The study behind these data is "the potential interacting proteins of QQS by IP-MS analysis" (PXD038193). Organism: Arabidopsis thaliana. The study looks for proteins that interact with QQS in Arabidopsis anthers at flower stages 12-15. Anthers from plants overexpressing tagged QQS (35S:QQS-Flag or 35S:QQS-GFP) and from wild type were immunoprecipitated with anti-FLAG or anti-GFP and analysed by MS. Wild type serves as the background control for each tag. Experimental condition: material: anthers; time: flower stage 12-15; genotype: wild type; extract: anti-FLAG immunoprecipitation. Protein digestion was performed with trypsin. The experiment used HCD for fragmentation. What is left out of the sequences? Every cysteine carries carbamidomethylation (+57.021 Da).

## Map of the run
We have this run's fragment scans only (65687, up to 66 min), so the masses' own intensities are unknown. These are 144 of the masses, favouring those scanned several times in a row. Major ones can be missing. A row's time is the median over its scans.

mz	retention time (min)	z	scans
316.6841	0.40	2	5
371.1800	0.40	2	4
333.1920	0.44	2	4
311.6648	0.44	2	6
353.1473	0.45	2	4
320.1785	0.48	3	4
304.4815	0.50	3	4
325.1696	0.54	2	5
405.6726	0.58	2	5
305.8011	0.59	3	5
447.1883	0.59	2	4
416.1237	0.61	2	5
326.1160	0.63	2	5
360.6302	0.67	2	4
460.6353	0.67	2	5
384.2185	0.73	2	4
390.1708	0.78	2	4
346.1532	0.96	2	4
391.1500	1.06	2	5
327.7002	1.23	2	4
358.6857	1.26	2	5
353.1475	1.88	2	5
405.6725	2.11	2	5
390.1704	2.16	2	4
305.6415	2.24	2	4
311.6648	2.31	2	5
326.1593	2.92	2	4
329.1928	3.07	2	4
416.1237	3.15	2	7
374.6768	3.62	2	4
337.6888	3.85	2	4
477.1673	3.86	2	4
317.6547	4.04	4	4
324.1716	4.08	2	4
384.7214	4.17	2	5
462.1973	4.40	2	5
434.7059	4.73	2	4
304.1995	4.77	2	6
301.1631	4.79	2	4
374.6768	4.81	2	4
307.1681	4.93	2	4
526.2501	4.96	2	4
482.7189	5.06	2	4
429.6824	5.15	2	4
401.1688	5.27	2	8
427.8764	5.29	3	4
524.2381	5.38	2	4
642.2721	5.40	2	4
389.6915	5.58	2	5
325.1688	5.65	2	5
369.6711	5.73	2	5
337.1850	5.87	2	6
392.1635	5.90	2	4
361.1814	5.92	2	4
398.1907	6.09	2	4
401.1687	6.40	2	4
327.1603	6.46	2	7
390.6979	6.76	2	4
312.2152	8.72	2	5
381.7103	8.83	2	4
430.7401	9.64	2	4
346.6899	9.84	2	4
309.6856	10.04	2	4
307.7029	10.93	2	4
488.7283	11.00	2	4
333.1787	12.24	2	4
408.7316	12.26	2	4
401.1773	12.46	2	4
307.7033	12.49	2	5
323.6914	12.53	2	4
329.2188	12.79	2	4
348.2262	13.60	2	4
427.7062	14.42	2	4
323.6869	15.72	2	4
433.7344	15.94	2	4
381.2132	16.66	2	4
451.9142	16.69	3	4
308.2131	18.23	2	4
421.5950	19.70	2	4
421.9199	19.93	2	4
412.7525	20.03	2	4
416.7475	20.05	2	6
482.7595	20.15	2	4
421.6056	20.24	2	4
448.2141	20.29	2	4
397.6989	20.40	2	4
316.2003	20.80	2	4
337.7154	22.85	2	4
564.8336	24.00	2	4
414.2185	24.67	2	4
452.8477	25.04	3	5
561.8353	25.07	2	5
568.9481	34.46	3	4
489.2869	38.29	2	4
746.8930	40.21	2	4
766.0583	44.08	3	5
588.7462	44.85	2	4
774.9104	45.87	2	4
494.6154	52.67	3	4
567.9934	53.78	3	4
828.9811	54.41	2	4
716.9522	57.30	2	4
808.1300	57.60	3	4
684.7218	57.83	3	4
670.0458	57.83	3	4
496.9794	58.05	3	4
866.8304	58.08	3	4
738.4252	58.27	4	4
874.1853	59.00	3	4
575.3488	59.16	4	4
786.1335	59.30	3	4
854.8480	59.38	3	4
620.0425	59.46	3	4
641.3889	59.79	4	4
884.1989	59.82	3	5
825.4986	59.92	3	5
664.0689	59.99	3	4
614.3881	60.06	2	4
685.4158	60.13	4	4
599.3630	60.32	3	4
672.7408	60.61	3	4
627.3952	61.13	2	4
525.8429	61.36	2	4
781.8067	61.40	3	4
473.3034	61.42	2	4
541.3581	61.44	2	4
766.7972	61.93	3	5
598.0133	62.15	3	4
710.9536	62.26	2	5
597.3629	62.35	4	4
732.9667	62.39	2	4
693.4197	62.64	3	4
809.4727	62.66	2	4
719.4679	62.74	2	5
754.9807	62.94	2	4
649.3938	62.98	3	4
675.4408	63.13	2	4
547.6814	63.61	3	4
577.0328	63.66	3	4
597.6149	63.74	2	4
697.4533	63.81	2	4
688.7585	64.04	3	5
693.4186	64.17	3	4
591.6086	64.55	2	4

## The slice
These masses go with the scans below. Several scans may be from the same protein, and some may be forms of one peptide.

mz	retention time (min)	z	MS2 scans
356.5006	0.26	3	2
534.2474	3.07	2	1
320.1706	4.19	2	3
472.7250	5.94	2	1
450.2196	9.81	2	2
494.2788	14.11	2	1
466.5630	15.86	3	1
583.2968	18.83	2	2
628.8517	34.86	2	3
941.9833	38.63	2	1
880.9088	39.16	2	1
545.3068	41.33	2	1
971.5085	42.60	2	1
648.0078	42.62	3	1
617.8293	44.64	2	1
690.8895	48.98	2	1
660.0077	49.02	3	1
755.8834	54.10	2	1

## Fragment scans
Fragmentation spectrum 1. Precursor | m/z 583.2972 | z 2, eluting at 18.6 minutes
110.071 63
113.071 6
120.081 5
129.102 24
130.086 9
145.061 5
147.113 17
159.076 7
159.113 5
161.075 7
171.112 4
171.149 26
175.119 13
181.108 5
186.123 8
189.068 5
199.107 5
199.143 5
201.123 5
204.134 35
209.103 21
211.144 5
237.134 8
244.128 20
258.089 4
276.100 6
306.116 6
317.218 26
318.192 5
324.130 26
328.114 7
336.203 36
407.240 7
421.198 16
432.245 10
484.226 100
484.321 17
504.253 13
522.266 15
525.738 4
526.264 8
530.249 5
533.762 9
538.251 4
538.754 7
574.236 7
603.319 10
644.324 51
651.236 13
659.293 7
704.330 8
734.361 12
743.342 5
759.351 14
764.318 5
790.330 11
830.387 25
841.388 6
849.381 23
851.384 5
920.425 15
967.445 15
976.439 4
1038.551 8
Peptide candidates:
1. VVHADPDDLGK: confident, 99%
Source protein: Superoxide dismutase [Cu-Zn] 1 (CSD1, P24704) (or a close relative)
What each peak is: 147.113 [y1] | 204.134 [y2] | 317.218 [y3] | 432.245 [y4] | 644.324 [y6] | 759.351 [y7] | 830.387 [y8] | 967.445 [y9] | 484.226 [y9++] | 533.762 [y10++] | 199.143 [b2] | 336.203 [b3] | 407.240 [b4] | 522.266 [b5] | 849.381 [b8] | 129.102 [y1-H2O] | 130.086 [y1-NH3] | 186.123 [y2-H2O] | 530.249 [y5-NH3] | 318.192 [b3-H2O] | 504.253 [b5-H2O] | 171.149 [a2] | 171.112 [LG internal] | 181.108 [HA-CO internal] | 209.103 [HA internal] | 237.134 [VH internal] | 324.130 [HAD internal] | 328.114 [DPD internal] | 110.071 [imm H]

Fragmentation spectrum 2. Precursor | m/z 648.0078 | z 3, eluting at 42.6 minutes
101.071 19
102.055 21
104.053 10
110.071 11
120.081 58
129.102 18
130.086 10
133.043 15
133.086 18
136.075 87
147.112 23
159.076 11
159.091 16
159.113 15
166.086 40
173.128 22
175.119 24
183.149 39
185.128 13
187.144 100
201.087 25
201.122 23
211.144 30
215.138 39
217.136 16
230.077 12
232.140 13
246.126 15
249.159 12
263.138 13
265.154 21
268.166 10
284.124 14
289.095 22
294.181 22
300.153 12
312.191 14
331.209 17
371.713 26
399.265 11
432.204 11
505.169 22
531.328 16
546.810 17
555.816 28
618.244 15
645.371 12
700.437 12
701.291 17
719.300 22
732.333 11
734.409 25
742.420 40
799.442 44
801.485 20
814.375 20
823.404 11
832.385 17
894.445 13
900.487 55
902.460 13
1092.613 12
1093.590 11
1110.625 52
Peptide candidates:
1. TITDCQIPLTGPNSIVGR: confident, 99%
Source protein: Superoxide dismutase [Cu-Zn] 1 (CSD1, P24704)
What each peak is: 175.119 [y1] | 232.140 [y2] | 331.209 [y3] | 531.328 [y5] | 645.371 [y6] | 742.420 [y7] | 371.713 [y7++] | 799.442 [y8] | 900.487 [y9] | 1110.625 [y11] | 555.816 [y11++] | 215.138 [b2] | 719.300 [b6] | 832.385 [b7] | 1092.613 [y11-H2O] | 1093.590 [y11-NH3] | 546.810 [y11-H2O++] | 701.291 [b6-H2O] | 814.375 [b7-H2O] | 187.144 [a2] | 159.076 [TG internal] | 173.128 [SI-CO internal] | 183.149 [IP-CO internal] | 201.122 [SI internal] | 211.144 [IP internal] | 289.095 [CQ internal] | 294.181 [PLT-H2O internal] | 312.191 [PLT internal] | 505.169 [TDCQ internal] | 101.071 [imm Q] | 133.043 [imm C(cam)]

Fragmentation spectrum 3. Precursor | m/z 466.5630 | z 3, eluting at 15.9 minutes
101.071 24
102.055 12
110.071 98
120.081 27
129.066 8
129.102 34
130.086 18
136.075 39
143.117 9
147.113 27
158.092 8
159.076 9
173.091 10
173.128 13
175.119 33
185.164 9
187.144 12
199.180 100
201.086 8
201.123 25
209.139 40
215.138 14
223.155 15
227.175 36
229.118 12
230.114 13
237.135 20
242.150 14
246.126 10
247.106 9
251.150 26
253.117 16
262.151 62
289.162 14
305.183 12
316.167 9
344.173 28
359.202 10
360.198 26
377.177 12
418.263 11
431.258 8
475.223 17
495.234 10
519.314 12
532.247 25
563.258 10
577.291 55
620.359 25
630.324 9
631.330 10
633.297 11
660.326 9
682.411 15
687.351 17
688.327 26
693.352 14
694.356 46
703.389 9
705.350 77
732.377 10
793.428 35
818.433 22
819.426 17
Peptide candidates:
1. GGHELSLATGN[Deamidated]AGGR: confident, 99%
Source protein: Superoxide dismutase [Cu-Zn] 1 (CSD1, P24704)
What each peak is: 175.119 [y1] | 289.162 [y3] | 360.198 [y4] | 475.223 [y5] | 532.247 [y6] | 633.297 [y7] | 694.356 [b7] | 158.092 [y1-NH3] | 563.258 [b6-H2O] | 230.114 [ATG internal] | 102.055 [imm E] | 110.071 [imm H]

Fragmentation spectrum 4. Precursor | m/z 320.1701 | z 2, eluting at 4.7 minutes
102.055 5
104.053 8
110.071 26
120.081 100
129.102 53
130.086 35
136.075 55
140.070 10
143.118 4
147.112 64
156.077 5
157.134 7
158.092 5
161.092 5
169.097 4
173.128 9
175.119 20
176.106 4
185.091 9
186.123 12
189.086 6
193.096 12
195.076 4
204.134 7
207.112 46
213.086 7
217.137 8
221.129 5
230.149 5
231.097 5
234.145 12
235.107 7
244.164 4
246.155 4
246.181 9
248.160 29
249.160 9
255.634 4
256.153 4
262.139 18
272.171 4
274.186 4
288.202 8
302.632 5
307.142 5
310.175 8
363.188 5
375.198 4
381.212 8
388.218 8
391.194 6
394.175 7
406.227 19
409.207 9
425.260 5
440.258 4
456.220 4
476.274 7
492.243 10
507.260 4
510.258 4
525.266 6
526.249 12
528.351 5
Peptide candidates: not identified

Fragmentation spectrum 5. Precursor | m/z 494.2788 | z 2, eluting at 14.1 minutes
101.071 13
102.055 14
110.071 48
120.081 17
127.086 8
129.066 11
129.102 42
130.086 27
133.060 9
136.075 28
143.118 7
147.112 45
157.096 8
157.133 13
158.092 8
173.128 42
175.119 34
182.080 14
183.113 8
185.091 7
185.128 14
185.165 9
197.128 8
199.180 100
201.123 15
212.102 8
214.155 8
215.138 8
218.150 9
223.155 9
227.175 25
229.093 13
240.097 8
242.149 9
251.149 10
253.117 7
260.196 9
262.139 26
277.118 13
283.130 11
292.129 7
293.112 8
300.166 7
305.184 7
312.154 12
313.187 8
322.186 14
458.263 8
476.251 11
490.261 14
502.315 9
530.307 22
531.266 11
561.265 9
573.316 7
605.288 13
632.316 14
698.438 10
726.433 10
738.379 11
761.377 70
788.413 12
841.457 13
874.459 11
Peptide candidates:
1. IIGVDANASK: confident, 98%
Source protein: Alcohol dehydrogenase-like 3 (At1g32780, A1L4Y2)
What each peak is: 147.112 [y1] | 305.184 [y3] | 490.261 [y5] | 605.288 [y6] | 761.377 [y8] | 874.459 [y9] | 227.175 [b2] | 129.102 [y1-H2O] | 130.086 [y1-NH3] | 199.180 [a2]

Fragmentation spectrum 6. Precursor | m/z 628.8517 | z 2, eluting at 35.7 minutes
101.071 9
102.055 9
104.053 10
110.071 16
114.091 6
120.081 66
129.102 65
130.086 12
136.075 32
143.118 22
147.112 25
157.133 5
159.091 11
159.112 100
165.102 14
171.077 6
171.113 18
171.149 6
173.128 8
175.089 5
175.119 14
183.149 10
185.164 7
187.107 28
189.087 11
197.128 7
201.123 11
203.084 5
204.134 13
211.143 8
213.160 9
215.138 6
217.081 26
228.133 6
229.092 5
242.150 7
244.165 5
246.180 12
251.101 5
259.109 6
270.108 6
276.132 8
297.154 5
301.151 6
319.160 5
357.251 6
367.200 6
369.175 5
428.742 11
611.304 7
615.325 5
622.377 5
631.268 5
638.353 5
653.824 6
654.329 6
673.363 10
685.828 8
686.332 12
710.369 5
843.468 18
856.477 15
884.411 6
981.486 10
Peptide candidates:
1. GLGSVGLAVAEGAR: likely, 75%
2. none of these: unlikely, 25%
Source protein: Alcohol dehydrogenase-like 3 (At1g32780, A1L4Y2), if the peptide is right
What each peak is: 175.119 [y1] | 673.363 [y7] | 843.468 [y9] | 171.113 [b2] | 228.133 [b3] | 297.154 [b4-H2O] | 143.118 [a2] | 102.055 [imm E]

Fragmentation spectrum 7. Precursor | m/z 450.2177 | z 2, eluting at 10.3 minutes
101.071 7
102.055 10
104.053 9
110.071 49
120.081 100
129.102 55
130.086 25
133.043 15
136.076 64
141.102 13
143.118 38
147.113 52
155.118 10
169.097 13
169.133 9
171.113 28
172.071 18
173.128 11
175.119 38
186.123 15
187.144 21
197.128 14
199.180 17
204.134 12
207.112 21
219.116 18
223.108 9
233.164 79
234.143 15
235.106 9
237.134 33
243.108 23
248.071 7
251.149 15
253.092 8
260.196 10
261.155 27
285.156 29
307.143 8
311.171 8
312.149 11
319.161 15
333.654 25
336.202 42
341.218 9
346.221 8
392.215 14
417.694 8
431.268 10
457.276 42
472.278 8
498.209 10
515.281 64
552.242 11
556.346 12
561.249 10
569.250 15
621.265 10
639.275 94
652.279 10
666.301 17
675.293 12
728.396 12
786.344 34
Peptide candidates:
1. LFSCGTSK: confident, 99%
Source protein: Protein TOPLESS (TPL, Q94AI7) (or a close relative)
What each peak is: 147.113 [y1] | 234.143 [y2] | 392.215 [y4] | 552.242 [y5] | 639.275 [y6] | 786.344 [y7] | 261.155 [b2] | 666.301 [b6] | 129.102 [y1-H2O] | 130.086 [y1-NH3] | 621.265 [y6-H2O] | 233.164 [a2] | 120.081 [imm F] | 133.043 [imm C(cam)]

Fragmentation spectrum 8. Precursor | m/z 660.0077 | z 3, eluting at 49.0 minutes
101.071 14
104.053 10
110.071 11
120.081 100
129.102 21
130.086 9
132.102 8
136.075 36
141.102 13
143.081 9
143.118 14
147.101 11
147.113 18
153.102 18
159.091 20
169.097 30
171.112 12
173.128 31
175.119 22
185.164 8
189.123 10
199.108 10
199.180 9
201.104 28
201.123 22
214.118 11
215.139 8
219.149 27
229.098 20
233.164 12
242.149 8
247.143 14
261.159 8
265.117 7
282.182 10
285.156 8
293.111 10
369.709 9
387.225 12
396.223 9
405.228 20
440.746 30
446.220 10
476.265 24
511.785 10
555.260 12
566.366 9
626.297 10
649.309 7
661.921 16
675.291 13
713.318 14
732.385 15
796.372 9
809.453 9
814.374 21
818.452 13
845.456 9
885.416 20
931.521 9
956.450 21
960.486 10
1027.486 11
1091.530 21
Peptide candidates:
1. PAINSIAAAAAAAATSAGHADR: confident, 99%
Source protein: Protein TOPLESS (TPL, Q94AI7)
What each peak is: 175.119 [y1] | 555.260 [y5] | 626.297 [y6] | 814.374 [y8] | 885.416 [y9] | 956.450 [y10] | 1027.486 [y11] | 169.097 [b2] | 282.182 [b3] | 396.223 [b4] | 809.453 [b9] | 796.372 [y8-H2O] | 141.102 [a2] | 214.118 [AAA internal] | 285.156 [AAAA internal] | 110.071 [imm H]

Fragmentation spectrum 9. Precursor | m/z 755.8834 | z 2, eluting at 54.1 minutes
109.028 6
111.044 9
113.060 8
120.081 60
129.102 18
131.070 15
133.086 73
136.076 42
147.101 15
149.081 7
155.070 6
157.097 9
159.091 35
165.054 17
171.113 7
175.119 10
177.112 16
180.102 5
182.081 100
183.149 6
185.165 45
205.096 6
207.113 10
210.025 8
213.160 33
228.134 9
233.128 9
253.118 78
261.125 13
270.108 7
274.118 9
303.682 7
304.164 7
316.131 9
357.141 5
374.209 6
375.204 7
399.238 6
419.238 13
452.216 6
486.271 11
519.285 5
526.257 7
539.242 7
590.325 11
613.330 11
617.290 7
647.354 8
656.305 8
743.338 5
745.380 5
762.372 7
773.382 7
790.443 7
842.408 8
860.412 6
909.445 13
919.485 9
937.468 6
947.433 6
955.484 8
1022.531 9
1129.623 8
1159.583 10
Peptide candidates:
1. VIWSPDGSLFGVAY: confident, 99%
Source protein: Protein TOPLESS (TPL, Q94AI7) (or a close relative)
What each peak is: 182.081 [y1] | 253.118 [y2] | 213.160 [b2] | 399.238 [b3] | 486.271 [b4] | 842.408 [b8] | 955.484 [b9] | 1159.583 [b11] | 937.468 [b9-H2O] | 185.165 [a2] | 129.102 [GV-CO internal] | 157.097 [GV internal] | 171.113 [VA internal] | 205.096 [FG internal] | 228.134 [GVA internal] | 270.108 [PDG internal] | 274.118 [WS internal] | 304.164 [FGV internal] | 357.141 [SPDG internal] | 375.204 [FGVA internal] | 617.290 [PDGSLF internal] | 120.081 [imm F] | 136.076 [imm Y] | 159.091 [imm W]

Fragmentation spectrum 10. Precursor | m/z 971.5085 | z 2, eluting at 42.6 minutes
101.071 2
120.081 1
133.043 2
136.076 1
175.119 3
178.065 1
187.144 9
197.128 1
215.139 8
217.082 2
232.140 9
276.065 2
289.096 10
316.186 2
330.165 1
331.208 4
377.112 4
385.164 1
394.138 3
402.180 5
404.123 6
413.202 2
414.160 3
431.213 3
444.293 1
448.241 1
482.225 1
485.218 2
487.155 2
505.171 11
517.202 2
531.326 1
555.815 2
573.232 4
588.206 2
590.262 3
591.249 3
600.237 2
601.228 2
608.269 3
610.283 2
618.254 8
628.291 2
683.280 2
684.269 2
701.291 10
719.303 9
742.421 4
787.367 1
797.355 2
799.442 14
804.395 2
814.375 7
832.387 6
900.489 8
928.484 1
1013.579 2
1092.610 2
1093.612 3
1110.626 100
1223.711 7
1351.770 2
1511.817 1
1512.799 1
Same neutral mass as scan 2, in a different charge state and at about the same time. Recurring here: that scan's y2, y3, y5, y7, y8, y9, y11 and y11++.
Peptide candidates:
1. TITDCQIPLTGPNSIVGR: confident, 99%
Source protein: Superoxide dismutase [Cu-Zn] 1 (CSD1, P24704)
What each peak is: 175.119 [y1] | 232.140 [y2] | 331.208 [y3] | 444.293 [y4] | 531.326 [y5] | 742.421 [y7] | 799.442 [y8] | 900.489 [y9] | 1013.579 [y10] | 1110.626 [y11] | 555.815 [y11++] | 1223.711 [y12] | 1351.770 [y13] | 215.139 [b2] | 316.186 [b3] | 431.213 [b4] | 591.249 [b5] | 719.303 [b6] | 832.387 [b7] | 1092.610 [y11-H2O] | 197.128 [b2-H2O] | 413.202 [b4-H2O] | 573.232 [b5-H2O] | 701.291 [b6-H2O] | 814.375 [b7-H2O] | 187.144 [a2] | 804.395 [a7] | 217.082 [TD internal] | 276.065 [DC internal] | 289.096 [CQ internal] | 330.165 [ITD internal] | 377.112 [TDC internal] | 402.180 [CQI internal] | 404.123 [DCQ internal] | 505.171 [TDCQ internal] | 101.071 [imm Q] | 133.043 [imm C(cam)]

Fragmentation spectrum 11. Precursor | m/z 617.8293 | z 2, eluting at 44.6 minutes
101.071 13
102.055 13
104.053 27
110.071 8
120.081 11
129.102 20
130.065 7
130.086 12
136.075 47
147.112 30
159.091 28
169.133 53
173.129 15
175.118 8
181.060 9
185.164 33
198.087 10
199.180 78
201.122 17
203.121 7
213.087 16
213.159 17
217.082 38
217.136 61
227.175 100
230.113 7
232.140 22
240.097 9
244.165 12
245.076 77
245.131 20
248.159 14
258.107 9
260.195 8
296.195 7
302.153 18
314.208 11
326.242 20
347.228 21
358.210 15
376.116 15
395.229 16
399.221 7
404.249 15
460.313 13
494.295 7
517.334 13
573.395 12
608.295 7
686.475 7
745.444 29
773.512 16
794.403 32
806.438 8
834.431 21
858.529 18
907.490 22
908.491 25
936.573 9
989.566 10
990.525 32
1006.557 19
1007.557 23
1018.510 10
Peptide candidates:
1. LMGVTDFINPK: probable, 90%
Source protein: Alcohol dehydrogenase-like 3 (At1g32780, A1L4Y2)
What each peak is: 147.112 [y1] | 244.165 [y2] | 358.210 [y3] | 834.431 [y7] | 990.525 [y9] | 245.131 [b2] | 302.153 [b3] | 129.102 [y1-H2O] | 130.086 [y1-NH3] | 217.136 [a2] | 104.053 [imm M] | 120.081 [imm F]

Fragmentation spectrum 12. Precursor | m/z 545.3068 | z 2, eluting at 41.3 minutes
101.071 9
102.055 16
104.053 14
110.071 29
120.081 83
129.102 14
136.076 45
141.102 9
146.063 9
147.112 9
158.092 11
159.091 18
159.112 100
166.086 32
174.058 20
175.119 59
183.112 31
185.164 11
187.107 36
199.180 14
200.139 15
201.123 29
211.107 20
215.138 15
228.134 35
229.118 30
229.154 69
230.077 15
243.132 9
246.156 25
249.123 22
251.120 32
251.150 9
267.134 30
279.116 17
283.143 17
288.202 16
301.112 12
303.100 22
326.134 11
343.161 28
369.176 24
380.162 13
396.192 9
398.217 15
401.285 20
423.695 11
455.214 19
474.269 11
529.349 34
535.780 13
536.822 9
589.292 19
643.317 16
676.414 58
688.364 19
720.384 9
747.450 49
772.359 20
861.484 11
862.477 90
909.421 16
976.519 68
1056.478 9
Peptide candidates:
1. INDAFQLLR: confident, 99%
Source protein: Alcohol dehydrogenase-like 3 (At1g32780, A1L4Y2)
What each peak is: 175.119 [y1] | 288.202 [y2] | 401.285 [y3] | 529.349 [y4] | 676.414 [y5] | 747.450 [y6] | 862.477 [y7] | 976.519 [y8] | 228.134 [b2] | 343.161 [b3] | 158.092 [y1-NH3] | 211.107 [b2-NH3] | 326.134 [b3-NH3] | 396.192 [b4-H2O] | 200.139 [a2] | 301.112 [NDA internal] | 101.071 [imm Q] | 120.081 [imm F]

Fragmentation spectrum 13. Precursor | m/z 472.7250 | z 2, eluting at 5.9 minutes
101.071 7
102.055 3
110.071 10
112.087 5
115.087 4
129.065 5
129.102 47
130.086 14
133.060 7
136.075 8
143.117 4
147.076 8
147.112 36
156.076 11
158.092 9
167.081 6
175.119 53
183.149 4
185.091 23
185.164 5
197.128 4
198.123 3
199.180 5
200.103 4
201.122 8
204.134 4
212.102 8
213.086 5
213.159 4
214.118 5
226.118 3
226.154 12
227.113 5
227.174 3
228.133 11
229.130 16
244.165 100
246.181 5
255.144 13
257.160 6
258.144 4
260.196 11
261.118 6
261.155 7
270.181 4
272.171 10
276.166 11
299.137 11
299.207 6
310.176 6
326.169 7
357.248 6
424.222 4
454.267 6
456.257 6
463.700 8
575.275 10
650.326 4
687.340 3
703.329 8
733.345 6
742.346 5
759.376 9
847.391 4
Peptide candidates:
1. PNSAPSDTR: confident, 98%
Source protein: Protein TOPLESS (TPL, Q94AI7)
What each peak is: 175.119 [y1] | 276.166 [y2] | 575.275 [y5] | 733.345 [y7] | 847.391 [y8] | 212.102 [b2] | 299.137 [b3] | 158.092 [y1-NH3] | 112.087 [imm R-NH3]

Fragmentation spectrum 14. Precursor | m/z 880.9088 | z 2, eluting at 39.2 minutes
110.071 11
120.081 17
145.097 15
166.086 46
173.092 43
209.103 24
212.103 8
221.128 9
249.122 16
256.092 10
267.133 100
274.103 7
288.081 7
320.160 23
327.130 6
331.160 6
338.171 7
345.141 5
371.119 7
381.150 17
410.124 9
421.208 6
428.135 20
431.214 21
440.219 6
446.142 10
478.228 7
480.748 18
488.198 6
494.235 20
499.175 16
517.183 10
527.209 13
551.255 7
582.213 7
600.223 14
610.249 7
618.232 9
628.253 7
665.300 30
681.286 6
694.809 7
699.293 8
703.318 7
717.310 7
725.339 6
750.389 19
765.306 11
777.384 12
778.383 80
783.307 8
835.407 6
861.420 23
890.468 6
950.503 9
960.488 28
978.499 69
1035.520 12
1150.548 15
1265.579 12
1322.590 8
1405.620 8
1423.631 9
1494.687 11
Peptide candidates:
1. HAGDLGNITVGDDGTATF: confident, 99%
Source protein: Superoxide dismutase [Cu-Zn] 1 (CSD1, P24704)
What each peak is: 166.086 [y1] | 267.133 [y2] | 338.171 [y3] | 783.307 [y8] | 209.103 [b2] | 381.150 [b4] | 494.235 [b5] | 551.255 [b6] | 665.300 [b7] | 778.383 [b8] | 440.219 [b9++] | 978.499 [b10] | 1035.520 [b11] | 1150.548 [b12] | 1265.579 [b13] | 1322.590 [b14] | 1423.631 [b15] | 1494.687 [b16] | 249.122 [y2-H2O] | 320.160 [y3-H2O] | 421.208 [y4-H2O] | 478.228 [y5-H2O] | 765.306 [y8-H2O] | 861.420 [b9-H2O] | 431.214 [b9-H2O++] | 960.488 [b10-H2O] | 480.748 [b10-H2O++] | 1405.620 [b15-H2O] | 703.318 [b15-H2O++] | 750.389 [a8] | 950.503 [a10] | 145.097 [TA-CO internal] | 173.092 [TA internal] | 256.092 [DGT-H2O internal] | 274.103 [DGT internal] | 288.081 [GDD internal] | 331.160 [GTAT internal] | 345.141 [DGTA internal] | 110.071 [imm H] | 120.081 [imm F]

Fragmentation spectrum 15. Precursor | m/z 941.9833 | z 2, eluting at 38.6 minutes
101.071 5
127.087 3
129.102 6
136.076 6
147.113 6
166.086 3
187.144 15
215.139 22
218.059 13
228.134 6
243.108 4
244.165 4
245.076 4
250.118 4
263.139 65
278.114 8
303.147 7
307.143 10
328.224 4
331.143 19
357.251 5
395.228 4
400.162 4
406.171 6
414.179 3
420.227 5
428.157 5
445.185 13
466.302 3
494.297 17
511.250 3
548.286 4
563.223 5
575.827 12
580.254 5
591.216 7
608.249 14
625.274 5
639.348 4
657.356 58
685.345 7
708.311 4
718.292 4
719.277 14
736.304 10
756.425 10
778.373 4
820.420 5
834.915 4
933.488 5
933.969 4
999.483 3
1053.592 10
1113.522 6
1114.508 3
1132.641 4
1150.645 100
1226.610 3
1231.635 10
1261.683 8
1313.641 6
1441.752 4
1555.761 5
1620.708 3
Peptide candidates:
1. TLINQSLNWQHQLCK: confident, 99%
Source protein: Protein TOPLESS (TPL, Q94AI7) (or a close relative)
What each peak is: 147.113 [y1] | 307.143 [y2] | 420.227 [y3] | 548.286 [y4] | 685.345 [y5] | 999.483 [y7] | 1113.522 [y8] | 1226.610 [y9] | 1313.641 [y10] | 778.373 [y12++] | 834.915 [y13++] | 215.139 [b2] | 328.224 [b3] | 657.356 [b6] | 129.102 [y1-H2O] | 639.348 [b6-H2O] | 187.144 [a2] | 101.071 [imm Q]

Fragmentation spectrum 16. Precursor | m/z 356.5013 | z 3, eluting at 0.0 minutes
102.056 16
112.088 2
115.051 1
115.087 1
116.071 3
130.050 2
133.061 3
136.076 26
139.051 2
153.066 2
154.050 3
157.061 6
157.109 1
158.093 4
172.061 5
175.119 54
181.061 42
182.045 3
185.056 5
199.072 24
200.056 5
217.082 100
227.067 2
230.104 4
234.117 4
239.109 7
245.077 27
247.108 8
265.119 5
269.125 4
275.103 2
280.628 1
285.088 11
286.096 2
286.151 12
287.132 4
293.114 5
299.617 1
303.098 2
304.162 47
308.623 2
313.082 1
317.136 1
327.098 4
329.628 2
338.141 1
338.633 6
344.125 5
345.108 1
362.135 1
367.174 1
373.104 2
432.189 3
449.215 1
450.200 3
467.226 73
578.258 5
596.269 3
Peptide candidates:
1. THGAPEDANR: possible, 40%
2. none of these: possible, 60%
Source protein: Superoxide dismutase [Cu-Zn] 1 (CSD1, P24704), if the peptide is right
What each peak is: 175.119 [y1] | 239.109 [b2] | 367.174 [b4] | 157.109 [y1-H2O] | 158.093 [y1-NH3] | 102.056 [imm E] | 112.088 [imm R-NH3]

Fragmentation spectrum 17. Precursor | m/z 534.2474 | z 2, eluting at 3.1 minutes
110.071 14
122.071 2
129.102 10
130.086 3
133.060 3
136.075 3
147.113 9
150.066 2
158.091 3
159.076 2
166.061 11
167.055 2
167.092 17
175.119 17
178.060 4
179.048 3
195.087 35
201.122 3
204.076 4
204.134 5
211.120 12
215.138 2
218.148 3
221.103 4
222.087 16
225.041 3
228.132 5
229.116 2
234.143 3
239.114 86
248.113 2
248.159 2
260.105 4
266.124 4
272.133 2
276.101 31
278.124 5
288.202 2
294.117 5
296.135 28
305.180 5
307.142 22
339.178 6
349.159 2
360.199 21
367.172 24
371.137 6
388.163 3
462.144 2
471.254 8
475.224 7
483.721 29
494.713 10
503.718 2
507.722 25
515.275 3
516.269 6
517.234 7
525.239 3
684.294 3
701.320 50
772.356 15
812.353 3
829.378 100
Peptide candidates:
1. THGAPEDANR: confident, 99%
Source protein: Superoxide dismutase [Cu-Zn] 1 (CSD1, P24704)
What each peak is: 175.119 [y1] | 360.199 [y3] | 475.224 [y4] | 701.320 [y6] | 772.356 [y7] | 829.378 [y8] | 483.721 [y9++] | 239.114 [b2] | 296.135 [b3] | 367.172 [b4] | 158.091 [y1-NH3] | 272.133 [y2-NH3] | 684.294 [y6-NH3] | 812.353 [y8-NH3] | 221.103 [b2-H2O] | 278.124 [b3-H2O] | 349.159 [b4-H2O] | 211.120 [a2] | 339.178 [a4] | 525.239 [precursor-H2O++] | 167.092 [HG-CO internal] | 195.087 [HG internal] | 266.124 [HGA internal] | 110.071 [imm H]

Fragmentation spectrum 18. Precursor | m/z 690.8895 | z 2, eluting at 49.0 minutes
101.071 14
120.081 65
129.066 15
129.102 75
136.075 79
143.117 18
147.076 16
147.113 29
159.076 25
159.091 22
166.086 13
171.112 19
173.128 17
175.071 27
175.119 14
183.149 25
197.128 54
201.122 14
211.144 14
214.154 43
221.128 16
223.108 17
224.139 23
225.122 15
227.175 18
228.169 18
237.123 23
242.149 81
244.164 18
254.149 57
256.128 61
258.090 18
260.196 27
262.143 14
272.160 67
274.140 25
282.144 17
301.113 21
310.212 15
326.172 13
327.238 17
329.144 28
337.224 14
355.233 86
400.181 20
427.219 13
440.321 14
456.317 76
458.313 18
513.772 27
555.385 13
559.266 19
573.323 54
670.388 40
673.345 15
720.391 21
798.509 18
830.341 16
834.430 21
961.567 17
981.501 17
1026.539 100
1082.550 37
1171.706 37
Peptide candidates:
1. QLLPCVPDALVR: probable, 90%
Source protein: F-box protein SKIP16 (SKIP16, Q9LND7)
What each peak is: 175.119 [y1] | 458.313 [y4] | 670.388 [y6] | 1026.539 [y9] | 513.772 [y9++] | 242.149 [b2] | 355.233 [b3] | 224.139 [b2-H2O] | 225.122 [b2-NH3] | 337.224 [b3-H2O] | 101.071 [a1] | 214.154 [a2] | 327.238 [a3]
Probably mixed in: SSVANDVVKPIYGSVVPVLK (3+), giving 147.113 [y1] | 175.071 [b2] | 260.196 [y2] | 274.140 [b3] | 456.317 [y4] | 555.385 [y5] | 798.509 [y8] | 961.567 [y9] | 1171.706 [y11]

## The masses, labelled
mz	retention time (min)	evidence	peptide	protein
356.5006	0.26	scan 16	THGAPEDANR (only a guess)	CSD1, if the peptide is right
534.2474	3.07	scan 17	THGAPEDANR	CSD1
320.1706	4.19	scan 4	unlabelled	-
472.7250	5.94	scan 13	PNSAPSDTR	TPL
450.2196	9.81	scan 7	LFSCGTSK	TPL (or a close relative)
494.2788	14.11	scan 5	IIGVDANASK	At1g32780
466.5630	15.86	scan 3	GGHELSLATGN[Deamidated]AGGR	CSD1
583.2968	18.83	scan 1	VVHADPDDLGK	CSD1 (or a close relative)
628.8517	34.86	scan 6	GLGSVGLAVAEGAR (uncertain)	At1g32780, if the peptide is right
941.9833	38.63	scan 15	TLINQSLNWQHQLCK	TPL (or a close relative)
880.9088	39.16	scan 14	HAGDLGNITVGDDGTATF	CSD1
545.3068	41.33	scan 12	INDAFQLLR	At1g32780
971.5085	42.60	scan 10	TITDCQIPLTGPNSIVGR	CSD1
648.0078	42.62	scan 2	TITDCQIPLTGPNSIVGR	CSD1
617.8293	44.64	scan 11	LMGVTDFINPK	At1g32780
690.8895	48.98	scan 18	QLLPCVPDALVR	SKIP16
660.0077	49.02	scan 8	PAINSIAAAAAAAATSAGHADR	TPL
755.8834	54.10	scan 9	VIWSPDGSLFGVAY	TPL (or a close relative)

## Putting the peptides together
- Scans 1, 2, 3, 10, 14 and 17: 5 peptides of Superoxide dismutase [Cu-Zn] 1 (CSD1, P24704). These scans cover residues 69-114 and 117-142 of its 152 residues. 1 of the peptides could also come from a close relative. Scan 16 may belong here too.
- Scans 5, 11 and 12: 3 peptides of Alcohol dehydrogenase-like 3 (At1g32780, A1L4Y2). These scans cover residues 233-242, 248-258 and 369-377 of its 394 residues. Scan 6 may belong here too.
- Scans 7, 8, 9, 13 and 15: 5 peptides of Protein TOPLESS (TPL, Q94AI7). These scans cover residues 173-187, 423-436, 565-572, 690-711 and 966-974 of its 1131 residues. 3 of the peptides could also come from a close relative.